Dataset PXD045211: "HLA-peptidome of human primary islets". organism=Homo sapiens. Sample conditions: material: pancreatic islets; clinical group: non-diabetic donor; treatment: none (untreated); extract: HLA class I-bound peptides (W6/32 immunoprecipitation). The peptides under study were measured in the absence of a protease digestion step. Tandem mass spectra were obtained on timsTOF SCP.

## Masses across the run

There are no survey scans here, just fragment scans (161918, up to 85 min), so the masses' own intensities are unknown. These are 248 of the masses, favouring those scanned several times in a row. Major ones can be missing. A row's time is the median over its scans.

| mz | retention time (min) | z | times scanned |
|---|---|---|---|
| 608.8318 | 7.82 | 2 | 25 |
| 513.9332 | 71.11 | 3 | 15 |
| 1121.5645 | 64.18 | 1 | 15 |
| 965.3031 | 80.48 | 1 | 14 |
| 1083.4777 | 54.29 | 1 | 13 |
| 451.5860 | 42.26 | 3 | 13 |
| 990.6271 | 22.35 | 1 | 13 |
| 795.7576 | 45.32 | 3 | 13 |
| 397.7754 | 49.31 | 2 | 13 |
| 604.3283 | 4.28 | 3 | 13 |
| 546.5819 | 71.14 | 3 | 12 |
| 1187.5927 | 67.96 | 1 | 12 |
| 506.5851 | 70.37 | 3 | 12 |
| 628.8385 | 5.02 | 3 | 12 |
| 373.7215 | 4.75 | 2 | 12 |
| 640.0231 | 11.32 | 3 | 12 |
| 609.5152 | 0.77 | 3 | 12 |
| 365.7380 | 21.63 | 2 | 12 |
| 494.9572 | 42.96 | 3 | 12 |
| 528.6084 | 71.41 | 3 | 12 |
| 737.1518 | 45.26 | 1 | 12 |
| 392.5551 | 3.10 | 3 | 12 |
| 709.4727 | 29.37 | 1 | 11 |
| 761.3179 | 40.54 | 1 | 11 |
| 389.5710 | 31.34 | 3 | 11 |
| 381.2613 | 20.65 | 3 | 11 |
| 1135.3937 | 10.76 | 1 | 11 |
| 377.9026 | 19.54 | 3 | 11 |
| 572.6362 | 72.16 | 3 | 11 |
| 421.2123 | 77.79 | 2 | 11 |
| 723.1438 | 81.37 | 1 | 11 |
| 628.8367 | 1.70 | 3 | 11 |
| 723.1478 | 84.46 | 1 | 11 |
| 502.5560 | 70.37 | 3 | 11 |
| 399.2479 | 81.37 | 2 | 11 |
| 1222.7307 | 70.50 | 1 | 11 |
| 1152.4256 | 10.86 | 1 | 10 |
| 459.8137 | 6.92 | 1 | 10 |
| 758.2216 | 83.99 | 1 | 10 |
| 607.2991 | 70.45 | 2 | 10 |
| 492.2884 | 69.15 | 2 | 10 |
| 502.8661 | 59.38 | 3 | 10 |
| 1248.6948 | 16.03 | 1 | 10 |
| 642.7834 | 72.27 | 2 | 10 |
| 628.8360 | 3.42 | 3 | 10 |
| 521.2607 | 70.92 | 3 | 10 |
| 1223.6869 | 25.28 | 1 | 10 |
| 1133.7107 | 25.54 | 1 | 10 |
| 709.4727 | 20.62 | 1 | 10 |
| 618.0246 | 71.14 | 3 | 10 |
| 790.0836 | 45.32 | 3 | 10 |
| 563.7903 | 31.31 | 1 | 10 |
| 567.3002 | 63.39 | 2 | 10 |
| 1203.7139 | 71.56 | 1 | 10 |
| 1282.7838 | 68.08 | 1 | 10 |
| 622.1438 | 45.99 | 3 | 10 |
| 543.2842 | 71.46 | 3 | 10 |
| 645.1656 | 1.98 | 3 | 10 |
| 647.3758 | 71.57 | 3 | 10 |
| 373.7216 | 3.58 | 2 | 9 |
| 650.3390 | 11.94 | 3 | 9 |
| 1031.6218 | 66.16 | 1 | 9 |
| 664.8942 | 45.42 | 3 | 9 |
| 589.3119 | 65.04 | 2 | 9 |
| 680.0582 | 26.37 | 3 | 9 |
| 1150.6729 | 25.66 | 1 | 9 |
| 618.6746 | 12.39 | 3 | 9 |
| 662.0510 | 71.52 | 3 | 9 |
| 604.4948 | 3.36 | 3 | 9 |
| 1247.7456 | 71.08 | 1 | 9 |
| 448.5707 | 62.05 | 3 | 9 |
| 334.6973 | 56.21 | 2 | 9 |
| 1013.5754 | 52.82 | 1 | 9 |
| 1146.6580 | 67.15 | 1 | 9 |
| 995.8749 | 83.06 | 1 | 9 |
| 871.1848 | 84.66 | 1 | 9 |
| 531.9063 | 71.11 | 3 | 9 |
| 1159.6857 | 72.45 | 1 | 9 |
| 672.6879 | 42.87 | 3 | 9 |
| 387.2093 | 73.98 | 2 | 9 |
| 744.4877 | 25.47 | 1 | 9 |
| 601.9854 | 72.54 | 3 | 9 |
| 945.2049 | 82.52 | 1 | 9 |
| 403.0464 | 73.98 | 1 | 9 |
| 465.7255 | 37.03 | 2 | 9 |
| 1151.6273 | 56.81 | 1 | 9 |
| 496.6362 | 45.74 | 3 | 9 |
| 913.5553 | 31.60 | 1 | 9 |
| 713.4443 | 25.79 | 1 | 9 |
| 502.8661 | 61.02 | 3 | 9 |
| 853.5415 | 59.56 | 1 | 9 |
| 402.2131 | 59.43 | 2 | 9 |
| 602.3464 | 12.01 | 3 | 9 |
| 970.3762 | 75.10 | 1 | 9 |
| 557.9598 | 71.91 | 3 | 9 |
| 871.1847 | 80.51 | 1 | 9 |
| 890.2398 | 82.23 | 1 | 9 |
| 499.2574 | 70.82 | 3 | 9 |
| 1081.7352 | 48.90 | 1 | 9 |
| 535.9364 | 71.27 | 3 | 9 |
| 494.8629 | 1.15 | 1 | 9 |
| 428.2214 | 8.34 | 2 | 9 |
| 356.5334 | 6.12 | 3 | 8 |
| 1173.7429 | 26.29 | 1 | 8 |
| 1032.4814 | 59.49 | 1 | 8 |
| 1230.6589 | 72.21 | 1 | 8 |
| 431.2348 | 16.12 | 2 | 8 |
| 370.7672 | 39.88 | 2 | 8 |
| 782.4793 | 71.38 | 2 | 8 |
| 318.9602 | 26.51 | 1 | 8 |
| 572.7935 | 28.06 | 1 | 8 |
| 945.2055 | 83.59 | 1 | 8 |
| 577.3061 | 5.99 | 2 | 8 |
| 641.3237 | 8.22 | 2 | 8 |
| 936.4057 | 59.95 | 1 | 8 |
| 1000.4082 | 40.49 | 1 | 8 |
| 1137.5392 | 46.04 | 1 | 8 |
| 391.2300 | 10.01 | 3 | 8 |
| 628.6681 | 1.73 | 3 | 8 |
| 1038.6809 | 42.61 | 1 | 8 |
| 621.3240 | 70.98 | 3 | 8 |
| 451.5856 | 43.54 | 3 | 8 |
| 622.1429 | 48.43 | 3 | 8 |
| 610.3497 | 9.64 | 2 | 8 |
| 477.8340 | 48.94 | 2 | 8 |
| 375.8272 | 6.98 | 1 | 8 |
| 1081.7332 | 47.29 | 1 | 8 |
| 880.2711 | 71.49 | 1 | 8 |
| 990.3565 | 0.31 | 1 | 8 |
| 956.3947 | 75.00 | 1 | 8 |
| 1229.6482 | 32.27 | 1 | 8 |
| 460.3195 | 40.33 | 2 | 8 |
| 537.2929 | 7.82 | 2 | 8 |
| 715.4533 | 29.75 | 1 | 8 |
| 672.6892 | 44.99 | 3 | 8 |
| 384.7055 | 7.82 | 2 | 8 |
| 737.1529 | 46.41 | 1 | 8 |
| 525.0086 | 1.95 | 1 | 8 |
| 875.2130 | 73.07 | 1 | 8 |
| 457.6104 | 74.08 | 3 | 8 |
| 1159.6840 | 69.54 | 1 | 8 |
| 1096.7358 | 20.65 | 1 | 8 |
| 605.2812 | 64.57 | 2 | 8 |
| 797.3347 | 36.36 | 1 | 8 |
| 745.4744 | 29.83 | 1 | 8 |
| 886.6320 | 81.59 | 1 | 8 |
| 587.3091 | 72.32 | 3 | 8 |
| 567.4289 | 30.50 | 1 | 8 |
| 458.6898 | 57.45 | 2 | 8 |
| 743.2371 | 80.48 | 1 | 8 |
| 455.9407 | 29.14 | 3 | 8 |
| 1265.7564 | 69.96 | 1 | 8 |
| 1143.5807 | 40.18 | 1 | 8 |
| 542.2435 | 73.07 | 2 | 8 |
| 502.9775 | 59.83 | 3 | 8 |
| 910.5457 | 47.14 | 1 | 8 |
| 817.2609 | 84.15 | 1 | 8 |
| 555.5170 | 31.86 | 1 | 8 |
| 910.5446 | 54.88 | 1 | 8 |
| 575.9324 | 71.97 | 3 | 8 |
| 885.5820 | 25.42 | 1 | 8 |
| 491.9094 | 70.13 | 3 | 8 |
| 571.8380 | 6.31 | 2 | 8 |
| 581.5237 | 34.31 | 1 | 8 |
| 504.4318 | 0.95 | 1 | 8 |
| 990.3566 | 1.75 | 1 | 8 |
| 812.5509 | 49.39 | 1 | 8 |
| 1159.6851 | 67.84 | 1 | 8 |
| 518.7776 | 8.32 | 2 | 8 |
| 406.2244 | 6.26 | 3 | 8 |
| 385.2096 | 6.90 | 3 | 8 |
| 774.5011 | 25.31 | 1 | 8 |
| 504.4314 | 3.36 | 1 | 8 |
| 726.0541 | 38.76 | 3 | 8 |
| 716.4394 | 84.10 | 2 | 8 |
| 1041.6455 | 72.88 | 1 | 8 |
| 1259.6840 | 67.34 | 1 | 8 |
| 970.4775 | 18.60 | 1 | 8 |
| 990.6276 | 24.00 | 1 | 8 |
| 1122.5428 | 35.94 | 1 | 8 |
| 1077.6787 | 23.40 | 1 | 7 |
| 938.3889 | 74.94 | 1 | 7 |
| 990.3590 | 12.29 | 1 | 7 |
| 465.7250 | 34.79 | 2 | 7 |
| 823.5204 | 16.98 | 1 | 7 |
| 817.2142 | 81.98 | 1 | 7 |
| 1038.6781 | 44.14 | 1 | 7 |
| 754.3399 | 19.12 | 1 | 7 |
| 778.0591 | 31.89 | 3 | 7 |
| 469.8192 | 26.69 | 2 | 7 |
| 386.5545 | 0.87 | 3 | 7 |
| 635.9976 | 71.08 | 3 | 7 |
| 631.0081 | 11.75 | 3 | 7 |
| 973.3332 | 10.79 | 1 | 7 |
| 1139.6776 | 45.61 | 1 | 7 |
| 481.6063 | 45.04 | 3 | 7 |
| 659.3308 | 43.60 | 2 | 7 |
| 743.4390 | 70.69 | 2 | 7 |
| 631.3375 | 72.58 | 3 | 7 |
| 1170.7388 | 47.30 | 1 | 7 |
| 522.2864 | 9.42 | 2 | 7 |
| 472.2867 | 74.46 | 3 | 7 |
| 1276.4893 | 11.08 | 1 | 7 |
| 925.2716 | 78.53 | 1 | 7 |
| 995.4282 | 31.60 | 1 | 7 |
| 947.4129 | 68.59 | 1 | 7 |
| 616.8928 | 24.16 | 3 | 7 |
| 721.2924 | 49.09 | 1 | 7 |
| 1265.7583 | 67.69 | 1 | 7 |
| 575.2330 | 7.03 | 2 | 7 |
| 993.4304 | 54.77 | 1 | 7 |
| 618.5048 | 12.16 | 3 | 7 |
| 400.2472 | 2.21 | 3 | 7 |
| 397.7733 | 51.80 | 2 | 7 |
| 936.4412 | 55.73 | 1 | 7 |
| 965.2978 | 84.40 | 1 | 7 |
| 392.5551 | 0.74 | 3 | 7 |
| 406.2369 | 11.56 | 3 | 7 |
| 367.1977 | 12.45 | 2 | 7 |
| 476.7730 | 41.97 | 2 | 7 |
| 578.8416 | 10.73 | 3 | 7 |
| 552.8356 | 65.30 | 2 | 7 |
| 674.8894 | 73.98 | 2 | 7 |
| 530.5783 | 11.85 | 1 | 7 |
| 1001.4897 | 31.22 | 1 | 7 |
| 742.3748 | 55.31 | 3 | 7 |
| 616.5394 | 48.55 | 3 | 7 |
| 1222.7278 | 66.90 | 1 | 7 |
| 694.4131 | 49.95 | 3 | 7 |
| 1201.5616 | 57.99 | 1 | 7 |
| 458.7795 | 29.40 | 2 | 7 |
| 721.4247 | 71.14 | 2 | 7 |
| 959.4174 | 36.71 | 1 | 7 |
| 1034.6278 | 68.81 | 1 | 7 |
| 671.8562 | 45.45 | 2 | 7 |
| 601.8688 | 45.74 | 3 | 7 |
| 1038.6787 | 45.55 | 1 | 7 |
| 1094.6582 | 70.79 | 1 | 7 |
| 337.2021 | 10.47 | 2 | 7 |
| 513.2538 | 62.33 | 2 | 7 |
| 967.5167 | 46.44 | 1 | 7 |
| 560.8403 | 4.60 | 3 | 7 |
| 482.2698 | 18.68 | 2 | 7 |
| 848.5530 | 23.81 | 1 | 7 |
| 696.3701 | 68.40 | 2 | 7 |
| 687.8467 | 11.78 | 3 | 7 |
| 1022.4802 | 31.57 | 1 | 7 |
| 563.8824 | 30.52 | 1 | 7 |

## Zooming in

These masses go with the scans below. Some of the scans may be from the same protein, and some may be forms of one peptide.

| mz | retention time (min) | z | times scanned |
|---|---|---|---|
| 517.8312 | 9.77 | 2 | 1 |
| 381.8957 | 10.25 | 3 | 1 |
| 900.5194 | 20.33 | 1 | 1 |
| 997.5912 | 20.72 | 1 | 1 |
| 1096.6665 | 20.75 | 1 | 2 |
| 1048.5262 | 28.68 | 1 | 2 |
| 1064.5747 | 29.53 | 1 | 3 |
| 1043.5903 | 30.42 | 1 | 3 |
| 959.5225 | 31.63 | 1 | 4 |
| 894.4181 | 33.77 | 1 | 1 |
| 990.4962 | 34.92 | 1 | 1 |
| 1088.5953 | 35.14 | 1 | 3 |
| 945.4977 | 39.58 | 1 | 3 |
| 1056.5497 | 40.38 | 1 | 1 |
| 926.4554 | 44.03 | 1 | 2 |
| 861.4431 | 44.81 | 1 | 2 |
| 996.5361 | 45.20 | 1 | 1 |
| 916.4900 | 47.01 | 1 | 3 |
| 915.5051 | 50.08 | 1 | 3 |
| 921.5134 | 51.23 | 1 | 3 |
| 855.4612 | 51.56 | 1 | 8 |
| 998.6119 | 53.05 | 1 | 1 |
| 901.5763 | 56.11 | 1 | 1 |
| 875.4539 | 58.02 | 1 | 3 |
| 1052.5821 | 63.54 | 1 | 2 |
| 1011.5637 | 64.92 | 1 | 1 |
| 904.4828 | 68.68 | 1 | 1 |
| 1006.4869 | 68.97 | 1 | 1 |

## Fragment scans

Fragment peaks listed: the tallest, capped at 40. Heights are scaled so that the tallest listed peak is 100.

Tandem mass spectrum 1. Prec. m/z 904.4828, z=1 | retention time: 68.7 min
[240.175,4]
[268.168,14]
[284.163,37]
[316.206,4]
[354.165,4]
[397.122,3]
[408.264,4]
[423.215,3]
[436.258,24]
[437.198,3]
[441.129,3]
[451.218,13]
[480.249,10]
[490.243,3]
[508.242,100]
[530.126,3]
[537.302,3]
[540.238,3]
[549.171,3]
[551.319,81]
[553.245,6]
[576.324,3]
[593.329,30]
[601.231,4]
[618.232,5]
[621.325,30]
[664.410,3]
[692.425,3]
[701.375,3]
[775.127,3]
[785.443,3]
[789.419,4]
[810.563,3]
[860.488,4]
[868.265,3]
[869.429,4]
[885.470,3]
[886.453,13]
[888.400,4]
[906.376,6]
Leading candidate: [Gln->pyro-Glu]-QELPGLPAP
ID confidence: 99%
Lower-ranked matches: nothing close
Protein: Protein SON (SON, P18583)
Peak labels: 508.242 [b5], 551.319 [y6], 284.163 [y3], 593.329 [a6], 621.325 [b6], 436.258 [internal-PGLPA], 268.168 [internal-LPG], 886.453 [precursor-18], 451.218 [b4], 480.249 [a5], 789.419 [b8], 354.165 [b3], 664.410 [y7], 490.243 [b5-18]

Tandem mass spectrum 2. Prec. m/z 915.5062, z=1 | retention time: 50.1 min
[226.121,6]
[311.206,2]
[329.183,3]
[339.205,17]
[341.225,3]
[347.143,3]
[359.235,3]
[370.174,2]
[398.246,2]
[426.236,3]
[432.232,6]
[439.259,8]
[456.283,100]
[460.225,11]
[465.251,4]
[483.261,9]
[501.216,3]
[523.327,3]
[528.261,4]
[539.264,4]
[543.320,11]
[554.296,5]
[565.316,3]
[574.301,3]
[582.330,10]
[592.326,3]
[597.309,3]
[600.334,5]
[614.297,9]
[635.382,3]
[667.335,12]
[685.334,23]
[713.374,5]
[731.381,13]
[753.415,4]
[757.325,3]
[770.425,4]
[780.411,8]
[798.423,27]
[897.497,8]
Leading candidate: ALMGSPQLV
ID confidence: 99%
Lower-ranked matches: nothing close
Protein: Junction plakoglobin (JUP, P14923)
Peak labels: 456.283 [y4], 798.423 [b8], 685.334 [b7], 339.205 [internal-PQL], 731.381 [y7], 667.335 [b7-18], 460.225 [b5], 543.320 [y5], 582.330 [y6-18], 439.259 [y4-17], 897.497 [precursor-18], 780.411 [b8-18], 432.232 [a5], 226.121 [internal-PQ], 600.334 [y6], 713.374 [y7-18], 770.425 [a8], 539.264 [b6-18], 426.236 [internal-SPQL], 359.235 [y3], 341.225 [y3-18], 370.174 [internal-GSPQ]

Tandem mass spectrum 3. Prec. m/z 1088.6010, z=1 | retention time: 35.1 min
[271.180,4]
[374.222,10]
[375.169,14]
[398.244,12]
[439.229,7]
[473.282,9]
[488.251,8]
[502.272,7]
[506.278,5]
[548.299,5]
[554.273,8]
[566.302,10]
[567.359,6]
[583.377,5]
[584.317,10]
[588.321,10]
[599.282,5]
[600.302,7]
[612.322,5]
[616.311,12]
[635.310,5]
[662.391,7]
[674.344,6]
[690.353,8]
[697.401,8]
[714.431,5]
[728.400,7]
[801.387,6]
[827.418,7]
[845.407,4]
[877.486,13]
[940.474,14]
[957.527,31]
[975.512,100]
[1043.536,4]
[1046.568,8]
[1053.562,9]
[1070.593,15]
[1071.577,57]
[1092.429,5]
Leading candidate: NPYLQGQRL
ID confidence: 99%
Lower-ranked matches: nothing close
Protein: Neuroendocrine protein 7B2 (SCG5, P05408)
Peak labels: 1071.577 [precursor-17], 1070.593 [precursor-18], 375.169 [b3], 940.474 [b8-17], 877.486 [y7], 616.311 [b5], 588.321 [a5], 584.317 [y5-17], 473.282 [y4], 488.251 [b4], 697.401 [y6-17], 502.272 [internal-PYLQ], 801.387 [b7], 714.431 [y6], 599.282 [b5-17]

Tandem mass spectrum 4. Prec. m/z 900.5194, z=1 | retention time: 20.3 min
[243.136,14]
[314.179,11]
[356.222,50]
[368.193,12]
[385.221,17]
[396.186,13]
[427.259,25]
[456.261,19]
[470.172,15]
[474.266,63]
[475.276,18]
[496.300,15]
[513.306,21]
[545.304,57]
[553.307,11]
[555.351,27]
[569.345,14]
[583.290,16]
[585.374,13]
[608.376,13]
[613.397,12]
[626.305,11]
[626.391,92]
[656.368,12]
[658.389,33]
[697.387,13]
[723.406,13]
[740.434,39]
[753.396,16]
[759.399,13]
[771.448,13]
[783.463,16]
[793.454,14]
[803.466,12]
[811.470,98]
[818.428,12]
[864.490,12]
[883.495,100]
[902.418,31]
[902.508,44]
Leading candidate: LEIAKANAA
ID confidence: 99%
Lower-ranked matches: nothing close
Protein: Protein SON (SON, P18583)
Peak labels: 883.495 [precursor-17], 811.470 [b8], 626.391 [b6], 474.266 [y5], 545.304 [y6], 356.222 [b3], 740.434 [b7], 658.389 [y7], 555.351 [b5], 427.259 [b4], 475.276 [y5 13C], 385.221 [internal-AKAN], 793.454 [b8-18], 243.136 [b2], 723.406 [b7-17], 608.376 [b6-18], 314.179 [internal-KAN]

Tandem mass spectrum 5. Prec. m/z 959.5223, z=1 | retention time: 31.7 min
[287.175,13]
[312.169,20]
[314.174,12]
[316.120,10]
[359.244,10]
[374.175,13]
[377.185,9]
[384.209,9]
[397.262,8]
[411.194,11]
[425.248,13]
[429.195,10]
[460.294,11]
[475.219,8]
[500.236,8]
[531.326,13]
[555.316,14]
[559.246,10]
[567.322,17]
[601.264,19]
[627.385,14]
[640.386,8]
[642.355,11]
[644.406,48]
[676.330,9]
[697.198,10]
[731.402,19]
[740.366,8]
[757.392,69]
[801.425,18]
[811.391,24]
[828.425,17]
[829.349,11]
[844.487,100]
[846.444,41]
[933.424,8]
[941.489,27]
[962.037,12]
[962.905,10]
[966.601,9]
Leading candidate: DAELATRAL
ID confidence: 65%
Lower-ranked matches: DAELATRAI (prob. 35%)
Protein: Junction plakoglobin (JUP, P14923) (or a close relative)
Peak labels for the leading candidate: 844.487 [y8], 757.392 [b7], 644.406 [y6], 941.489 [precursor-18], 811.391 [b8-17], 601.264 [b6], 828.425 [b8], 627.385 [y6-17], 531.326 [y5], 314.174 [internal-AEL], 460.294 [y4], 411.194 [b4-18], 316.120 [b3], 429.195 [b4], 359.244 [y3], 740.366 [b7-17], 500.236 [b5]

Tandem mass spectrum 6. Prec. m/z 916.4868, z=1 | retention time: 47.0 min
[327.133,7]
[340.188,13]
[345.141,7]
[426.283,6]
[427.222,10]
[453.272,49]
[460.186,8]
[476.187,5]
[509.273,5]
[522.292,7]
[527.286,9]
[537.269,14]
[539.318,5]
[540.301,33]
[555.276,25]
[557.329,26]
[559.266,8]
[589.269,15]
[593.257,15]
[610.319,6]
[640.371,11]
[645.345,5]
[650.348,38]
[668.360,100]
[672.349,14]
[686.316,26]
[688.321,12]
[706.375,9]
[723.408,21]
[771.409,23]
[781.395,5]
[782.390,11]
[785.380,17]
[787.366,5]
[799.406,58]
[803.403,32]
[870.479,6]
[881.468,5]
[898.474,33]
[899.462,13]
Leading candidate: LPIESQMV
ID confidence: 99%
Lower-ranked matches: nothing close
Protein: U5 small nuclear ribonucleoprotein 200 kDa helicase (SNRNP200, O75643)
Peak labels: 668.360 [b6], 799.406 [b7], 453.272 [b4], 650.348 [b6-18], 898.474 [precursor-18], 540.301 [b5], 803.403 [y7], 686.316 [internal-PIESQM], 555.276 [internal-PIESQ], 771.409 [a7], 785.380 [y7-18], 593.257 [y5], 899.462 [precursor-17], 340.188 [internal-PIE], 688.321 [y6-18], 782.390 [b7-17], 640.371 [a6], 427.222 [internal-PIES], 345.141 [internal-ESQ], 522.292 [b5-18], 327.133 [internal-ESQ-18], 476.187 [internal-ESQM], 781.395 [b7-18]

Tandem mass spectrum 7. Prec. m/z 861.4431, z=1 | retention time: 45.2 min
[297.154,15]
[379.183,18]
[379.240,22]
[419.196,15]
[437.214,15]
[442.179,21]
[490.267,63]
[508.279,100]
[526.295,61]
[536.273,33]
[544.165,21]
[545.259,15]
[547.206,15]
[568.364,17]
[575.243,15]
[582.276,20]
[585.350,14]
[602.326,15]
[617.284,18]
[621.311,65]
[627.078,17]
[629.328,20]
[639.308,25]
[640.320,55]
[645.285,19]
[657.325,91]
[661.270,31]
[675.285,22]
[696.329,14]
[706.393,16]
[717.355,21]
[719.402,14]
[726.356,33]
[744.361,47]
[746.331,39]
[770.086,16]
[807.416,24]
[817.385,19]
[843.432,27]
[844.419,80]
Leading candidate: EPVVTMSV
ID confidence: 99%
Lower-ranked matches: nothing close
Protein: Protein SON (SON, P18583)
Peak labels: 508.279 [b5-18], 657.325 [b6], 844.419 [precursor-17], 526.295 [b5], 744.361 [b7], 536.273 [y5], 726.356 [b7-18], 843.432 [precursor-18], 639.308 [b6-18], 629.328 [a6], 437.214 [y4], 419.196 [y4-18]

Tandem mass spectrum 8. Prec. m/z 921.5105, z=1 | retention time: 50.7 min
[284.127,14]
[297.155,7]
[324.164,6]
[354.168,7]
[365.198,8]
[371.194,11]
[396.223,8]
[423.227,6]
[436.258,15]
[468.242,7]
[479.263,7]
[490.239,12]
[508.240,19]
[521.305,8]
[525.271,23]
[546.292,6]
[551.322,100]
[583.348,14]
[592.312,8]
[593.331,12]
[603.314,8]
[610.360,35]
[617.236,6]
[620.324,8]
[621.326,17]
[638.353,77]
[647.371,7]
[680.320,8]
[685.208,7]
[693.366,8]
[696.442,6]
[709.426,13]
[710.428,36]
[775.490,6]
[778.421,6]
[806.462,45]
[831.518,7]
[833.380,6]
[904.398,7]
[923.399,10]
Relative to scan 1, the neutral mass is about 17.03 Da heavier. Shared peaks include that scan's y6. Moved by the same mass: scan 1's b3 to 371.194, b4 to 468.242, b5 to 525.271, b6 to 638.353.
Leading candidate: QELPGLPAP
ID confidence: 99%
Lower-ranked matches: nothing close
Protein: Protein SON (SON, P18583)
Peak labels: 551.322 [y6], 638.353 [b6], 610.360 [a6], 525.271 [b5], 508.240 [b5-17], 621.326 [b6-17], 436.258 [internal-PGLPA], 371.194 [b3], 468.242 [b4]

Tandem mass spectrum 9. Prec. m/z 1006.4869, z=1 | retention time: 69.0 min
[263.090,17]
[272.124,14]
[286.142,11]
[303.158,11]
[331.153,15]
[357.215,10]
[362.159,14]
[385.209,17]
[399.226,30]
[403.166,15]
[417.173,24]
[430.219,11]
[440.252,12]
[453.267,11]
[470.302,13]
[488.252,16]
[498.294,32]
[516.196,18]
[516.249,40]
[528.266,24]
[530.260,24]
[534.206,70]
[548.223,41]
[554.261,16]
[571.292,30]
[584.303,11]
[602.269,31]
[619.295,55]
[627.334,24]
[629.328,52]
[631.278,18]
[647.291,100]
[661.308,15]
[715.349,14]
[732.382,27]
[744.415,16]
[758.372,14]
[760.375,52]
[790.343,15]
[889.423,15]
Leading candidate: MMVGDLLEV
ID confidence: 90%
Lower-ranked matches: nothing close
Protein: Lysine-specific demethylase 5A (KDM5A, P29375)
Peak labels: 647.291 [b6], 534.206 [b5], 619.295 [a6], 760.375 [b7], 399.226 [internal-GDLL], 732.382 [a7], 627.334 [y6-18], 516.196 [b5-18], 385.209 [internal-VGDL], 263.090 [b2], 744.415 [y7], 403.166 [internal-MVGD], 889.423 [b8], 272.124 [internal-VGD], 362.159 [b3], 286.142 [internal-GDL]

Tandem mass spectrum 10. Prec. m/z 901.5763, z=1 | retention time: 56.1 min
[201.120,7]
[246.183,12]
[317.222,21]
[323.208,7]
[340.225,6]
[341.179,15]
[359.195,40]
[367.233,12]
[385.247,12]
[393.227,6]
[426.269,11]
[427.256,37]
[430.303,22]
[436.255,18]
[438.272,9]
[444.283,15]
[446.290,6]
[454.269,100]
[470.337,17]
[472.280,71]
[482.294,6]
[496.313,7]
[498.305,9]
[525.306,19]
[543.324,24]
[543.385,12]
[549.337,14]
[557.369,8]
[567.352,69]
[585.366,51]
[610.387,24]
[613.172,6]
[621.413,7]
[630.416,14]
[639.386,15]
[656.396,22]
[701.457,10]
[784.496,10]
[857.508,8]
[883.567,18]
Leading candidate: SLASLLAKV
ID confidence: 99%
Lower-ranked matches: nothing close
Protein: Dual E2 ubiquitin-conjugating enzyme/E3 ubiquitin-protein ligase BIRC6 (BIRC6, Q9NR09)
Peak labels: 454.269 [b5-18], 472.280 [b5], 567.352 [b6-18], 585.366 [b6], 359.195 [b4], 656.396 [b7], 430.303 [y4], 317.222 [y3], 883.567 [precursor-18], 341.179 [b4-18], 444.283 [a5], 630.416 [y6], 385.247 [internal-LASL], 543.385 [y5], 246.183 [y2], 701.457 [y7], 784.496 [b8], 557.369 [a6], 201.120 [b2]

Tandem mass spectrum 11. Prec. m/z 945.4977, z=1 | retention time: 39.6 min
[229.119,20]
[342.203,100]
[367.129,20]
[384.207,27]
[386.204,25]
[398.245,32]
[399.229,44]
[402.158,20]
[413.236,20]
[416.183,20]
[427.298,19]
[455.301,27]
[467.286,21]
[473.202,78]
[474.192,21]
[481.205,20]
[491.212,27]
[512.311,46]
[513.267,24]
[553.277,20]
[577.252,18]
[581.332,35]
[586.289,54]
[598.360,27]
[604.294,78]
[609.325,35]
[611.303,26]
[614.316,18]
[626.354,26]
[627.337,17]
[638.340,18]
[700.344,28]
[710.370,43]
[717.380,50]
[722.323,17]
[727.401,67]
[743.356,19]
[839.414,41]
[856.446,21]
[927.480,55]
Leading candidate: VEILGNTEA
ID confidence: 99%
Lower-ranked matches: nothing close
Protein: Transmembrane protein 265 (TMEM265, A0A087WTH1)
Peak labels: 342.203 [b3], 473.202 [y5-18], 604.294 [y6], 727.401 [b7], 927.480 [precursor-18], 586.289 [y6-18], 717.380 [y7], 512.311 [b5], 710.370 [b7-17], 839.414 [b8-17], 609.325 [b6-17], 398.245 [internal-ILGN], 598.360 [a6], 491.212 [y5], 626.354 [b6], 386.204 [internal-LGNT], 856.446 [b8], 416.183 [y4-18], 402.158 [internal-GNTE], 413.236 [internal-EILG], 229.119 [b2]

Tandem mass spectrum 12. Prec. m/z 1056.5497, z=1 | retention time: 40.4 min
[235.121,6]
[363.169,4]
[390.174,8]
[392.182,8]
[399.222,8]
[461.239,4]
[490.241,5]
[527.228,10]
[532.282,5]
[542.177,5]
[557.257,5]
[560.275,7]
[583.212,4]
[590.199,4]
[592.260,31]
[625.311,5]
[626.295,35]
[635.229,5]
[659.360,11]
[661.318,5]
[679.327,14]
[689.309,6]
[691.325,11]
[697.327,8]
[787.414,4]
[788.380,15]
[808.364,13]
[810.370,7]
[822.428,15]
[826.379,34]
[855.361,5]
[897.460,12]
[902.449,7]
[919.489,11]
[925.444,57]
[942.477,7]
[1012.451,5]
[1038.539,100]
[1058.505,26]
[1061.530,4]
Leading candidate: HPYEVAEVI
ID confidence: 99%
Lower-ranked matches: nothing close
Protein: Protein CutA (CUTA, O60888)
Peak labels: 1038.539 [precursor-18], 925.444 [b8], 626.295 [b5], 826.379 [b7], 822.428 [y7], 679.327 [b6-18], 808.364 [b7-18], 897.460 [a8], 659.360 [y6], 919.489 [y8], 527.228 [b4], 399.222 [internal-VAEV], 392.182 [internal-YEV], 390.174 [internal-PYE], 697.327 [b6], 560.275 [internal-PYEVA], 689.309 [internal-PYEVAE], 235.121 [b2]

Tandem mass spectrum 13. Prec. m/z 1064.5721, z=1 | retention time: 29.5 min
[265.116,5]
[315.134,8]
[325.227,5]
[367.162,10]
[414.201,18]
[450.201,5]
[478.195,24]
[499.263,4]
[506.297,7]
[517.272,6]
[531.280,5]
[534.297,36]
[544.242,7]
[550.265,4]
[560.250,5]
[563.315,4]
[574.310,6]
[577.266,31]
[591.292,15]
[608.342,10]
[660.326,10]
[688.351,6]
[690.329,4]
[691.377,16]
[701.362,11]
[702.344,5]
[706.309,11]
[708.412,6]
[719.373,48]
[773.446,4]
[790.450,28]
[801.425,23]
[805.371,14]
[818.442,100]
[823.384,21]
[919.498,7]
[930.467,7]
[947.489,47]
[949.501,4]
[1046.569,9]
Leading candidate: KIYEGQVEV
ID confidence: 99%
Lower-ranked matches: nothing close
Protein: Large ribosomal subunit protein uL18 (RPL5, P46777)
Peak labels: 818.442 [b7], 719.373 [b6], 947.489 [b8], 534.297 [b4], 790.450 [a7], 478.195 [internal-YEGQ], 801.425 [b7-17], 823.384 [y7], 414.201 [internal-EGQV], 691.377 [a6], 805.371 [y7-18], 701.362 [b6-18], 660.326 [y6], 1046.569 [precursor-18], 315.134 [internal-EGQ], 506.297 [a4], 930.467 [b8-17], 919.498 [a8], 517.272 [b4-17], 531.280 [y5], 702.344 [b6-17]

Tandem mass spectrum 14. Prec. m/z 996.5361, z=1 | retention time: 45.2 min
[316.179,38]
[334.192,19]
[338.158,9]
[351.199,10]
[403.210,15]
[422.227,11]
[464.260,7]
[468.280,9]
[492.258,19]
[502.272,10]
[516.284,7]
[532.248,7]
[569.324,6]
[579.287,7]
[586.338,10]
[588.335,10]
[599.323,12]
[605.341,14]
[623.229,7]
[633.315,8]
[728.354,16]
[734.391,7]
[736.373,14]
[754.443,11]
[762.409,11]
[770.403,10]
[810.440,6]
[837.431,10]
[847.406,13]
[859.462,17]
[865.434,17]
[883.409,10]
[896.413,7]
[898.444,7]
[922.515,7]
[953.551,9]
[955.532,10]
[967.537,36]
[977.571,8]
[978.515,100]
Leading candidate: HPVSALMEI
ID confidence: 99%
Lower-ranked matches: nothing close
Protein: Protein SON (SON, P18583)
Peak labels: 978.515 [precursor-18], 334.192 [b3], 492.258 [b5], 859.462 [y8], 865.434 [b8], 403.210 [b4-18], 736.373 [b7], 605.341 [b6], 847.406 [b8-18], 599.323 [internal-PVSALM], 762.409 [y7], 837.431 [a8], 468.280 [internal-PVSAL], 464.260 [a5]

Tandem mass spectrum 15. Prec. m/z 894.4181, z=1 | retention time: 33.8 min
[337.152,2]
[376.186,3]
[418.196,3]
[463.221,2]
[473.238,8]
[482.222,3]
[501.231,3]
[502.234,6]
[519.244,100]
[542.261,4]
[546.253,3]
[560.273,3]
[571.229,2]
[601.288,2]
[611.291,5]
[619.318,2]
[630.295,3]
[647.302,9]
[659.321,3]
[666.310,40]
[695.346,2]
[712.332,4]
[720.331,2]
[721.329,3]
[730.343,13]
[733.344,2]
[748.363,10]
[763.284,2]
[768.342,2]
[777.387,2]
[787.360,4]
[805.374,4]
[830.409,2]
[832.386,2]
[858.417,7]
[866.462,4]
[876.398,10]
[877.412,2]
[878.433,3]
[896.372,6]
Leading candidate: VEFPSSTGA
ID confidence: 99%
Lower-ranked matches: nothing close
Protein: Zinc finger protein 516 (ZNF516, Q92618)
Peak labels: 519.244 [y6], 666.310 [y7], 730.343 [b7-18], 876.398 [precursor-18], 748.363 [b7], 647.302 [b6], 473.238 [b4], 542.261 [b5-18], 805.374 [b8], 787.360 [b8-18], 560.273 [b5], 376.186 [b3], 501.231 [y6-18], 619.318 [a6], 777.387 [a8], 877.412 [precursor-17]

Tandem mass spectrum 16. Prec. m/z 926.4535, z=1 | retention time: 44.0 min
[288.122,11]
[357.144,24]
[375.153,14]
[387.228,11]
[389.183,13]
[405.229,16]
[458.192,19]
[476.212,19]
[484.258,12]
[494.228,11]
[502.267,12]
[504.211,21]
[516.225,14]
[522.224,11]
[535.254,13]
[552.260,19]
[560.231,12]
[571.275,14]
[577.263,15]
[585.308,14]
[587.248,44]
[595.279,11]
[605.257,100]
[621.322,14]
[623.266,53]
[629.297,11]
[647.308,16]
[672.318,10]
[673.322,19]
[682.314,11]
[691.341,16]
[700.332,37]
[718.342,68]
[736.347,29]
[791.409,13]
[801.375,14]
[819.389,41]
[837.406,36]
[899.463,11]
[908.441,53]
Leading candidate: SEASFTLTA
ID confidence: 99%
Lower-ranked matches: nothing close
Protein: A-kinase anchor protein 12 (AKAP12, Q02952)
Peak labels: 605.257 [b6-18], 718.342 [b7-18], 908.441 [precursor-18], 623.266 [b6], 819.389 [b8-18], 837.406 [b8], 736.347 [b7], 357.144 [b4-18], 504.211 [b5-18], 405.229 [y4], 621.322 [y6-18], 375.153 [b4], 387.228 [y4-18], 494.228 [a5], 288.122 [b3], 595.279 [a6], 522.224 [b5]

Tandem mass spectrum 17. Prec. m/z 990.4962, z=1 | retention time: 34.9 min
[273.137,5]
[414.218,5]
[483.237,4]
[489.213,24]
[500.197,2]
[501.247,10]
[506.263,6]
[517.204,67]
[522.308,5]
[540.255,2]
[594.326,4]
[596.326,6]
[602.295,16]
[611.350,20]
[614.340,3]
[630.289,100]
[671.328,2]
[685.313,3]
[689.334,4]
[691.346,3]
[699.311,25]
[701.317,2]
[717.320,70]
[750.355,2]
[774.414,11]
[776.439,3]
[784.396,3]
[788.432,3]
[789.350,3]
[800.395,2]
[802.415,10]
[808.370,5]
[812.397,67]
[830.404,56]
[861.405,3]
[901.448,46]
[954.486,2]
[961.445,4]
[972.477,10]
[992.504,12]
Leading candidate: SEYHISIAA
ID confidence: 99%
Lower-ranked matches: nothing close
Protein: Integrin alpha-1 (ITGA1, P56199)
Peak labels: 630.289 [b5], 717.320 [b6], 517.204 [b4], 812.397 [b7-18], 830.404 [b7], 901.448 [b8], 699.311 [b6-18], 489.213 [a4], 611.350 [y6], 602.295 [a5], 774.414 [y7], 972.477 [precursor-18], 501.247 [internal-YHIS], 802.415 [a7], 414.218 [internal-YHI], 689.334 [a6]

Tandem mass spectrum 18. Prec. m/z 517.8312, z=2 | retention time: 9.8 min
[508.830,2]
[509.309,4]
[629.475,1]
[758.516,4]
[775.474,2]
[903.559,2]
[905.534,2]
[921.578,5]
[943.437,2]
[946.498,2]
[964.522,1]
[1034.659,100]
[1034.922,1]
Leading candidate: LYEKKLLK
ID confidence: 90%
Lower-ranked matches: nothing close
Protein: Lamina-associated polypeptide 2, isoform alpha (TMPO, P42166) (or a close relative)
Peak labels: 1034.659 [precursor], 921.578 [y7], 758.516 [y6], 509.309 [precursor-17^2], 508.830 [precursor-18^2], 903.559 [y7-18], 775.474 [b6], 629.475 [y5]

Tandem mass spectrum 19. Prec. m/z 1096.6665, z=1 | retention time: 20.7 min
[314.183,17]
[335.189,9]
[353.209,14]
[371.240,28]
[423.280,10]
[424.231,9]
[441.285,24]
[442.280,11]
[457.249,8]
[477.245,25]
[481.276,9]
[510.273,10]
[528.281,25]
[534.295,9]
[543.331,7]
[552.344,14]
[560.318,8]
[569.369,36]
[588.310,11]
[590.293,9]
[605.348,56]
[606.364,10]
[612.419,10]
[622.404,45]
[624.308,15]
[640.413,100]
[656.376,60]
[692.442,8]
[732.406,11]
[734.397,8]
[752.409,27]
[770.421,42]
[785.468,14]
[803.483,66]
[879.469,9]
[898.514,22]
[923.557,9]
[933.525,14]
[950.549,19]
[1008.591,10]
Leading candidate: VVKNKAYFK
ID confidence: 99%
Lower-ranked matches: nothing close
Protein: Large ribosomal subunit protein uL18 (RPL5, P46777)
Peak labels: 640.413 [b6], 803.483 [b7], 656.376 [y5], 622.404 [b6-18], 770.421 [y6], 569.369 [b5], 371.240 [internal-KNK], 477.245 [internal-NKAY], 528.281 [y4], 441.285 [b4], 898.514 [y7], 950.549 [b8], 314.183 [internal-NKA], 785.468 [b7-18], 933.525 [b8-17], 552.344 [b5-17], 442.280 [internal-KNKA], 612.419 [a6], 510.273 [y4-18], 457.249 [y3]

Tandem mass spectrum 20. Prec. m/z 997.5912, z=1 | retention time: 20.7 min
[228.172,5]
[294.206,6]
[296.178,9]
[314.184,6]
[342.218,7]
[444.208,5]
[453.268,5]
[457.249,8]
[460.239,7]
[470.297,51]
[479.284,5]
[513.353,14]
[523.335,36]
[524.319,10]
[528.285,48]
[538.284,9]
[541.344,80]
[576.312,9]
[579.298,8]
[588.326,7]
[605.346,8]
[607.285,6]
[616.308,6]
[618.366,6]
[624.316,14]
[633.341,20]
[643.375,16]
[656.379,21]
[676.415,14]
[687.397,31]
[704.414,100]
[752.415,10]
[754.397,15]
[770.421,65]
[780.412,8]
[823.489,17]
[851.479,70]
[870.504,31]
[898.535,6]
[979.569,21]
Against scan 19, the neutral mass is about 99.08 Da lighter. Shared peaks include scan 19's y3, y4, y5 and y6. Moved by the same mass: that scan's b4 to 342.218 (b3 here), b6 to 541.344 (b5 here), b7 to 704.414 (b6 here), b8 to 851.479 (b7 here).
Leading candidate: VKNKAYFK
ID confidence: 99%
Lower-ranked matches: nothing close
Protein: Large ribosomal subunit protein uL18 (RPL5, P46777)
Peak labels: 704.414 [b6], 541.344 [b5], 851.479 [b7], 770.421 [y6], 528.285 [y4], 523.335 [b5-18], 687.397 [b6-17], 656.379 [y5], 979.569 [precursor-18], 823.489 [a7], 513.353 [a5], 676.415 [a6], 524.319 [b5-17], 457.249 [y3], 342.218 [b3], 314.184 [internal-NKA], 898.535 [y7], 228.172 [b2]

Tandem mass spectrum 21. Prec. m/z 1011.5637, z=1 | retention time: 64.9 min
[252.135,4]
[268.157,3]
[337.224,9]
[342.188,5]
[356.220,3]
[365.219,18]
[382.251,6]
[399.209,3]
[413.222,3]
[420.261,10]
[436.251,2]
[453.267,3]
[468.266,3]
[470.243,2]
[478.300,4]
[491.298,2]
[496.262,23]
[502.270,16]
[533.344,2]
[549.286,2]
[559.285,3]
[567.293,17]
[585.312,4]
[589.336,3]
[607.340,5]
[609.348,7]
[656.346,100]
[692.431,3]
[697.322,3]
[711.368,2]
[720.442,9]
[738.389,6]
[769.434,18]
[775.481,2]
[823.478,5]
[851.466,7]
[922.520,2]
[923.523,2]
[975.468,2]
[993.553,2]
Leading candidate: LELPGPLMAA
ID confidence: 99%
Lower-ranked matches: nothing close
Protein: Protein SON (SON, P18583)
Peak labels: 656.346 [y7], 496.262 [internal-PGPLM], 769.434 [y8], 365.219 [internal-LPGP], 567.293 [internal-PGPLMA], 502.270 [y5], 720.442 [b7], 851.466 [b8], 342.188 [internal-PLM], 607.340 [b6], 823.478 [a8], 252.135 [internal-PGP], 399.209 [internal-GPLM], 589.336 [b6-18], 559.285 [y6], 453.267 [b4], 692.431 [a7], 356.220 [b3], 413.222 [internal-PLMA], 993.553 [precursor-18], 923.523 [b9 13C], 922.520 [b9]

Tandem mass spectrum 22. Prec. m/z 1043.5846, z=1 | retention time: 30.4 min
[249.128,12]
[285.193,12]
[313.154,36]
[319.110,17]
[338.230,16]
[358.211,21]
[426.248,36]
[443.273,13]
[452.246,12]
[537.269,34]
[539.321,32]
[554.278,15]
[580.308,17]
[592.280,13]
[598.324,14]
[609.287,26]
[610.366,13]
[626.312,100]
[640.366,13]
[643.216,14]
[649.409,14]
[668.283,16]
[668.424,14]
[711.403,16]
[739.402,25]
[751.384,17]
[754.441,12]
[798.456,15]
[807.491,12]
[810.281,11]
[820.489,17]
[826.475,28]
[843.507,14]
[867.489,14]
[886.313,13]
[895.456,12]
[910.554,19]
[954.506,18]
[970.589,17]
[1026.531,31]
Leading candidate: AEPSQLLKSA
ID confidence: 98%
Lower-ranked matches: nothing close
Protein: Junction plakoglobin (JUP, P14923)
Peak labels: 626.312 [b6], 313.154 [internal-PSQ], 539.321 [internal-PSQLL], 1026.531 [precursor-17], 826.475 [y8-17], 609.287 [b6-17], 739.402 [b7], 954.506 [b9], 711.403 [a7], 843.507 [y8], 867.489 [b8], 598.324 [a6]

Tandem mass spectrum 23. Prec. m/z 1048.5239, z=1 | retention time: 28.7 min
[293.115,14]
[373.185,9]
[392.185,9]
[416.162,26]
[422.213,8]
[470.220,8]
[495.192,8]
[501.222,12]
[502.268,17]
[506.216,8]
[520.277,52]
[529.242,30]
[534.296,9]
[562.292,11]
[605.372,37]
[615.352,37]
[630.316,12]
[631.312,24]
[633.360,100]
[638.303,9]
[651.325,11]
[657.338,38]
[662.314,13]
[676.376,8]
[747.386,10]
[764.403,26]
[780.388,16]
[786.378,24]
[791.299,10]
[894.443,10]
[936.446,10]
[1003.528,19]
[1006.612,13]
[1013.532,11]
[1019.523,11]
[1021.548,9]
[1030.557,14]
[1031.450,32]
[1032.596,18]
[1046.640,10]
Leading candidate: VYEKIMEH
ID confidence: 99%
Lower-ranked matches: nothing close
Protein: U5 small nuclear ribonucleoprotein 200 kDa helicase (SNRNP200, O75643)
Peak labels: 633.360 [b5], 520.277 [b4], 657.338 [y5], 615.352 [b5-18], 605.372 [a5], 529.242 [y4], 764.403 [b6], 416.162 [y3], 786.378 [y6], 502.268 [b4-18], 293.115 [internal-YE], 747.386 [b6-17], 392.185 [b3], 534.296 [internal-YEKI]

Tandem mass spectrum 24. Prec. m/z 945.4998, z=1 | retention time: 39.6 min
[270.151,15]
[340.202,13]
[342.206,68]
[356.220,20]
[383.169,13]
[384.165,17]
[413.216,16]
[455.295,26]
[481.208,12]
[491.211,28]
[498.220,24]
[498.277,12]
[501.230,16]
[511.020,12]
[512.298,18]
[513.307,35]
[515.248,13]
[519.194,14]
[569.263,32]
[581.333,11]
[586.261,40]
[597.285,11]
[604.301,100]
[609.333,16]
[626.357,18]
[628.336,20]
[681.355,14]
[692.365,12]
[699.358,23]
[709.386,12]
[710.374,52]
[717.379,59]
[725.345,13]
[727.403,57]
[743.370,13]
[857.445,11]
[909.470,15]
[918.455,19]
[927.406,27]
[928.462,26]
Same precursor as scan 11 and at about the same time. Shared peaks include scan 11's b3, b5, b6, b7, y5, y6 and y7.
Leading candidate: VEILGNTEA
ID confidence: 99%
Lower-ranked matches: nothing close
Protein: Transmembrane protein 265 (TMEM265, A0A087WTH1)
Peak labels: 604.301 [y6], 342.206 [b3], 717.379 [y7], 727.403 [b7], 710.374 [b7-17], 491.211 [y5], 455.295 [b4], 928.462 [precursor-17], 699.358 [y7-18], 356.220 [internal-EIL], 512.298 [b5], 626.357 [b6], 609.333 [b6-17], 709.386 [b7-18]

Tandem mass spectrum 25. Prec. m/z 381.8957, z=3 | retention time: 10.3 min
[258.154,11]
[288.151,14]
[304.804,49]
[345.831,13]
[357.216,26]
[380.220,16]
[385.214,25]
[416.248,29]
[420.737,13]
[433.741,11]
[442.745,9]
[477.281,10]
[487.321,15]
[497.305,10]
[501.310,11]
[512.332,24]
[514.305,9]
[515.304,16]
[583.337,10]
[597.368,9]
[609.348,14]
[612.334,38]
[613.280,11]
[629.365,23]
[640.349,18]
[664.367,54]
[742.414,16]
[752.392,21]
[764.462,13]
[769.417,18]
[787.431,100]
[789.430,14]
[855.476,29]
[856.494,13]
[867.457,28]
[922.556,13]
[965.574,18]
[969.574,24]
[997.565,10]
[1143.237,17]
Leading candidate: RMKVQGSPLK
ID confidence: 99%
Lower-ranked matches: nothing close
Protein: A-kinase anchor protein 12 (AKAP12, Q02952)
Peak labels: 787.431 [b7], 612.334 [y6-17], 416.248 [b3], 867.457 [b8-17], 385.214 [b7-18^2], 969.574 [y9-18], 629.365 [y6], 769.417 [b7-18], 515.304 [b4], 487.321 [a4], 288.151 [b2], 501.310 [y5], 433.741 [b8-18^2], 497.305 [b4-18], 997.565 [b9], 442.745 [b8^2]

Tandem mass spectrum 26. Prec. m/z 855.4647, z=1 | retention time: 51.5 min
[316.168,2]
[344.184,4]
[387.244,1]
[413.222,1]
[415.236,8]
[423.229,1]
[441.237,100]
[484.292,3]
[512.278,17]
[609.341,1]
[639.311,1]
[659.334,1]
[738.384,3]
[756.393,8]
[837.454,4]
Leading candidate: VPFAPPEV
ID confidence: 99%
Lower-ranked matches: nothing close
Protein: Uncharacterized protein FLJ45252 (Q6ZSR9)
Peak labels: 441.237 [y4], 512.278 [b5], 415.236 [b4], 756.393 [y7], 837.454 [precursor-18], 738.384 [b7], 484.292 [a5], 316.168 [internal-PFA], 639.311 [internal-PFAPPE], 413.222 [internal-PFAP], 609.341 [b6], 659.334 [y6], 423.229 [y4-18], 387.244 [a4]

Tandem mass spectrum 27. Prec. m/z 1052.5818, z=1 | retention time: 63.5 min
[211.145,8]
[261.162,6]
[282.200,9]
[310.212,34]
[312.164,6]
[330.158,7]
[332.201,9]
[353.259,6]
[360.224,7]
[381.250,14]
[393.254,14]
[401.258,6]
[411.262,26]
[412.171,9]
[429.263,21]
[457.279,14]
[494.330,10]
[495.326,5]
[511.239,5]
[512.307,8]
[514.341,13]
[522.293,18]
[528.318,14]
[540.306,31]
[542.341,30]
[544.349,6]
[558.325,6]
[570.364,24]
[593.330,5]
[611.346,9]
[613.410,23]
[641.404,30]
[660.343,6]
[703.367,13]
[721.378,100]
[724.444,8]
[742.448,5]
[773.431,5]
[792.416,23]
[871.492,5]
Leading candidate: FLAPLVTEY
ID confidence: 99%
Lower-ranked matches: nothing close
Protein: Sodium channel and clathrin linker 1 (SCLT1, Q96NL6)
Peak labels: 721.378 [y6], 310.212 [internal-PLV], 540.306 [internal-PLVTE], 641.404 [b6], 542.341 [b5], 411.262 [internal-PLVT], 792.416 [y7], 613.410 [a6], 429.263 [b4], 381.250 [internal-APLV], 703.367 [y6-18], 514.341 [a5], 412.171 [y3], 332.201 [b3], 724.444 [b7-18], 211.145 [internal-PL], 401.258 [a4], 261.162 [b2], 871.492 [b8], 511.239 [y4], 742.448 [b7]

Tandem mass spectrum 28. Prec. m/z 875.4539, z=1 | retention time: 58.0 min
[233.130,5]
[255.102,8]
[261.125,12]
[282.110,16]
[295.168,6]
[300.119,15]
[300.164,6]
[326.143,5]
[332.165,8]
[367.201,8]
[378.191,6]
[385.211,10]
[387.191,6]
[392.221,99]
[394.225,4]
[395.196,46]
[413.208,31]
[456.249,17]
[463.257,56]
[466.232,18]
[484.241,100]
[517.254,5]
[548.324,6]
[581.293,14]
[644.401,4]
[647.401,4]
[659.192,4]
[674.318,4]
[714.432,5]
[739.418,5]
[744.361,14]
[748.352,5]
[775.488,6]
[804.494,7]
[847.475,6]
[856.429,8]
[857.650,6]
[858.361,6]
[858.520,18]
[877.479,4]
Leading candidate: DPSLAPYI
ID confidence: 99%
Lower-ranked matches: nothing close
Protein: Probable E3 ubiquitin-protein ligase DTX2 (DTX2, Q86UW9)
Peak labels: 484.241 [b5], 392.221 [y3], 463.257 [y4], 395.196 [b4-18], 413.208 [b4], 466.232 [b5-18], 456.249 [a5], 300.119 [b3], 744.361 [b7], 581.293 [b6], 261.125 [internal-PY], 385.211 [a4], 332.165 [internal-APY], 295.168 [y2], 233.130 [internal-PY-28]

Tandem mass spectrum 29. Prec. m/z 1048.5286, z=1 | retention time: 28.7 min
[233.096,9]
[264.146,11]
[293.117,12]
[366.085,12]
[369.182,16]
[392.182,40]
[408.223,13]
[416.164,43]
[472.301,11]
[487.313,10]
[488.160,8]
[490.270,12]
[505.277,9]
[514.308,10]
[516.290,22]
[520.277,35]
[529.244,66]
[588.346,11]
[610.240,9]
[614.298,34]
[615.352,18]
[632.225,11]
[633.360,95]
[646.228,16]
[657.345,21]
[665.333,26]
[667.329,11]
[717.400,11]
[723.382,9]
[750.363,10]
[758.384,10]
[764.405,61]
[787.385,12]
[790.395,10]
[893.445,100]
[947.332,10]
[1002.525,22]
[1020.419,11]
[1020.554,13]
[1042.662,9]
Same precursor as scan 23 and at about the same time. Recurring here: that scan's b3, b4, b5, b6, y3, y4 and y5.
Leading candidate: VYEKIMEH
ID confidence: 99%
Lower-ranked matches: nothing close
Protein: U5 small nuclear ribonucleoprotein 200 kDa helicase (SNRNP200, O75643)
Peak labels: 893.445 [b7], 633.360 [b5], 529.244 [y4], 764.405 [b6], 416.164 [y3], 392.182 [b3], 520.277 [b4], 657.345 [y5], 615.352 [b5-18], 293.117 [internal-YE]

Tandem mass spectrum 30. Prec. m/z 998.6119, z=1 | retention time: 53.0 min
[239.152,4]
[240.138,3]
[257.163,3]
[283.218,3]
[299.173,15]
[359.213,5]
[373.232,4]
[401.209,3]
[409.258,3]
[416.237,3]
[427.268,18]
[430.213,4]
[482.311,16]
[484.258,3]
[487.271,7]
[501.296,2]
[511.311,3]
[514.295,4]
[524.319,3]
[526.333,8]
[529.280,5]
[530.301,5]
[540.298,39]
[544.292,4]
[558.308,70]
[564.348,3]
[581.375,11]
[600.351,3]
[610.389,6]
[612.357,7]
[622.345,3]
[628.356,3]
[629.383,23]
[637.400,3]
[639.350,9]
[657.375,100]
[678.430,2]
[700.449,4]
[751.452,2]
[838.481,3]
Leading candidate: GLQKMVPLL
ID confidence: 98%
Lower-ranked matches: nothing close
Protein: Junction plakoglobin (JUP, P14923)
Peak labels: 657.375 [b6], 558.308 [b5], 540.298 [b5-18], 629.383 [a6], 427.268 [b4], 299.173 [b3], 487.271 [internal-QKMV], 359.213 [internal-KMV], 700.449 [y6], 257.163 [internal-QK], 409.258 [b4-18]

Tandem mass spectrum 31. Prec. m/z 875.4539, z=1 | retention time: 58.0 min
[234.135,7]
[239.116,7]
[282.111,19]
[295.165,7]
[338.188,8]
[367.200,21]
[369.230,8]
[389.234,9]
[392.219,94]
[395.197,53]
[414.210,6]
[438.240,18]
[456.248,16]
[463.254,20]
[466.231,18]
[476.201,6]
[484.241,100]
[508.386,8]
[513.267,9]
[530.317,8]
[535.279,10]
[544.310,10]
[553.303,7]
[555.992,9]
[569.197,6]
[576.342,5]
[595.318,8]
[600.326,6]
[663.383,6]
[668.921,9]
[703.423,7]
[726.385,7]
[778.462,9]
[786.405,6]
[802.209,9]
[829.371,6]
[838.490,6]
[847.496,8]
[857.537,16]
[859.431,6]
Same precursor as scan 28 and at about the same time. Shared peaks include scan 28's b5, y2, y3 and y4.
Leading candidate: DPSLAPYI
ID confidence: 99%
Lower-ranked matches: nothing close
Protein: Probable E3 ubiquitin-protein ligase DTX2 (DTX2, Q86UW9)
Peak labels: 484.241 [b5], 392.219 [y3], 395.197 [b4-18], 463.254 [y4], 466.231 [b5-18], 456.248 [a5], 295.165 [y2], 663.383 [y6], 576.342 [y5]

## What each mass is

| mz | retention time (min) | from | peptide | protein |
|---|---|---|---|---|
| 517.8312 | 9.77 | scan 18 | LYEKKLLK | TMPO (or a close relative) |
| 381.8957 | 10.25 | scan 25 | RMKVQGSPLK | AKAP12 |
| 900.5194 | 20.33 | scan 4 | LEIAKANAA | SON |
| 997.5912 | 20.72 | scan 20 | VKNKAYFK | RPL5 |
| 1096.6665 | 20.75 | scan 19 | VVKNKAYFK | RPL5 |
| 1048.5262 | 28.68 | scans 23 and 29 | VYEKIMEH | SNRNP200 |
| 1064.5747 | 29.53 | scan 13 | KIYEGQVEV | RPL5 |
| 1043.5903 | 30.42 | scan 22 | AEPSQLLKSA | JUP |
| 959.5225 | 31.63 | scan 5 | DAELATRAL (I or L uncertain) | JUP (or a close relative) |
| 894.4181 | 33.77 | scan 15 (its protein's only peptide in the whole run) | VEFPSSTGA | ZNF516 (rests on one peptide) |
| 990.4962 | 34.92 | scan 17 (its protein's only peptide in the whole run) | SEYHISIAA | ITGA1 (rests on one peptide) |
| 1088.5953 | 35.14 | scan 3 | NPYLQGQRL | SCG5 |
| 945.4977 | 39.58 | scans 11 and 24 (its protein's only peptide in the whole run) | VEILGNTEA | TMEM265 (rests on one peptide) |
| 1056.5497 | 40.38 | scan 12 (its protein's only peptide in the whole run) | HPYEVAEVI | CUTA (rests on one peptide) |
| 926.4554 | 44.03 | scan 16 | SEASFTLTA | AKAP12 |
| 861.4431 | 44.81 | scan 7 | EPVVTMSV | SON |
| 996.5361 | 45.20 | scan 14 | HPVSALMEI | SON |
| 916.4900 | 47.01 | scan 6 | LPIESQMV | SNRNP200 |
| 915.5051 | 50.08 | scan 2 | ALMGSPQLV | JUP |
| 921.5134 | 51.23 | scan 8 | QELPGLPAP | SON |
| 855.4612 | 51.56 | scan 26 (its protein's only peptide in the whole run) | VPFAPPEV | Uncharacterized protein FLJ45252 (Q6ZSR9) (rests on one peptide) |
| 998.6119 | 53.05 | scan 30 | GLQKMVPLL | JUP |
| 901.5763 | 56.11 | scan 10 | SLASLLAKV | BIRC6 |
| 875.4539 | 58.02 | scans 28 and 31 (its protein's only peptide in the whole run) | DPSLAPYI | DTX2 (rests on one peptide) |
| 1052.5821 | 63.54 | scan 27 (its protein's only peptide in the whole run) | FLAPLVTEY | SCLT1 (rests on one peptide) |
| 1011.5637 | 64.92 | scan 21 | LELPGPLMAA | SON |
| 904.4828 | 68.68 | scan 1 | [Gln->pyro-Glu]-QELPGLPAP | SON |
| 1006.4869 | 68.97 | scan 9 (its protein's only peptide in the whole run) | MMVGDLLEV | KDM5A (rests on one peptide) |

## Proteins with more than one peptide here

- Scans 1, 4, 7, 8, 14 and 21: 5 peptides of Protein SON (SON, P18583). These scans cover residues 261-268, 451-459, 594-603, 2059-2067 and 2371-2379 of its 2426 residues.
- Scans 2, 5, 22 and 30: 4 peptides of Junction plakoglobin (JUP, P14923). These scans cover residues 117-126, 136-144, 178-186 and 269-277 of its 745 residues. 1 of the peptides could also come from a close relative.
- Scans 6, 23 and 29: 2 peptides of U5 small nuclear ribonucleoprotein 200 kDa helicase (SNRNP200, O75643). These scans cover residues 708-715 and 887-894 of its 2136 residues.
- Scans 13, 19 and 20: 3 peptides of Large ribosomal subunit protein uL18 (RPL5, P46777). These scans cover residues 6-14 and 117-125 of its 297 residues.
- Scans 16 and 25: 2 peptides of A-kinase anchor protein 12 (AKAP12, Q02952). These scans cover residues 508-517 and 1415-1423 of its 1782 residues.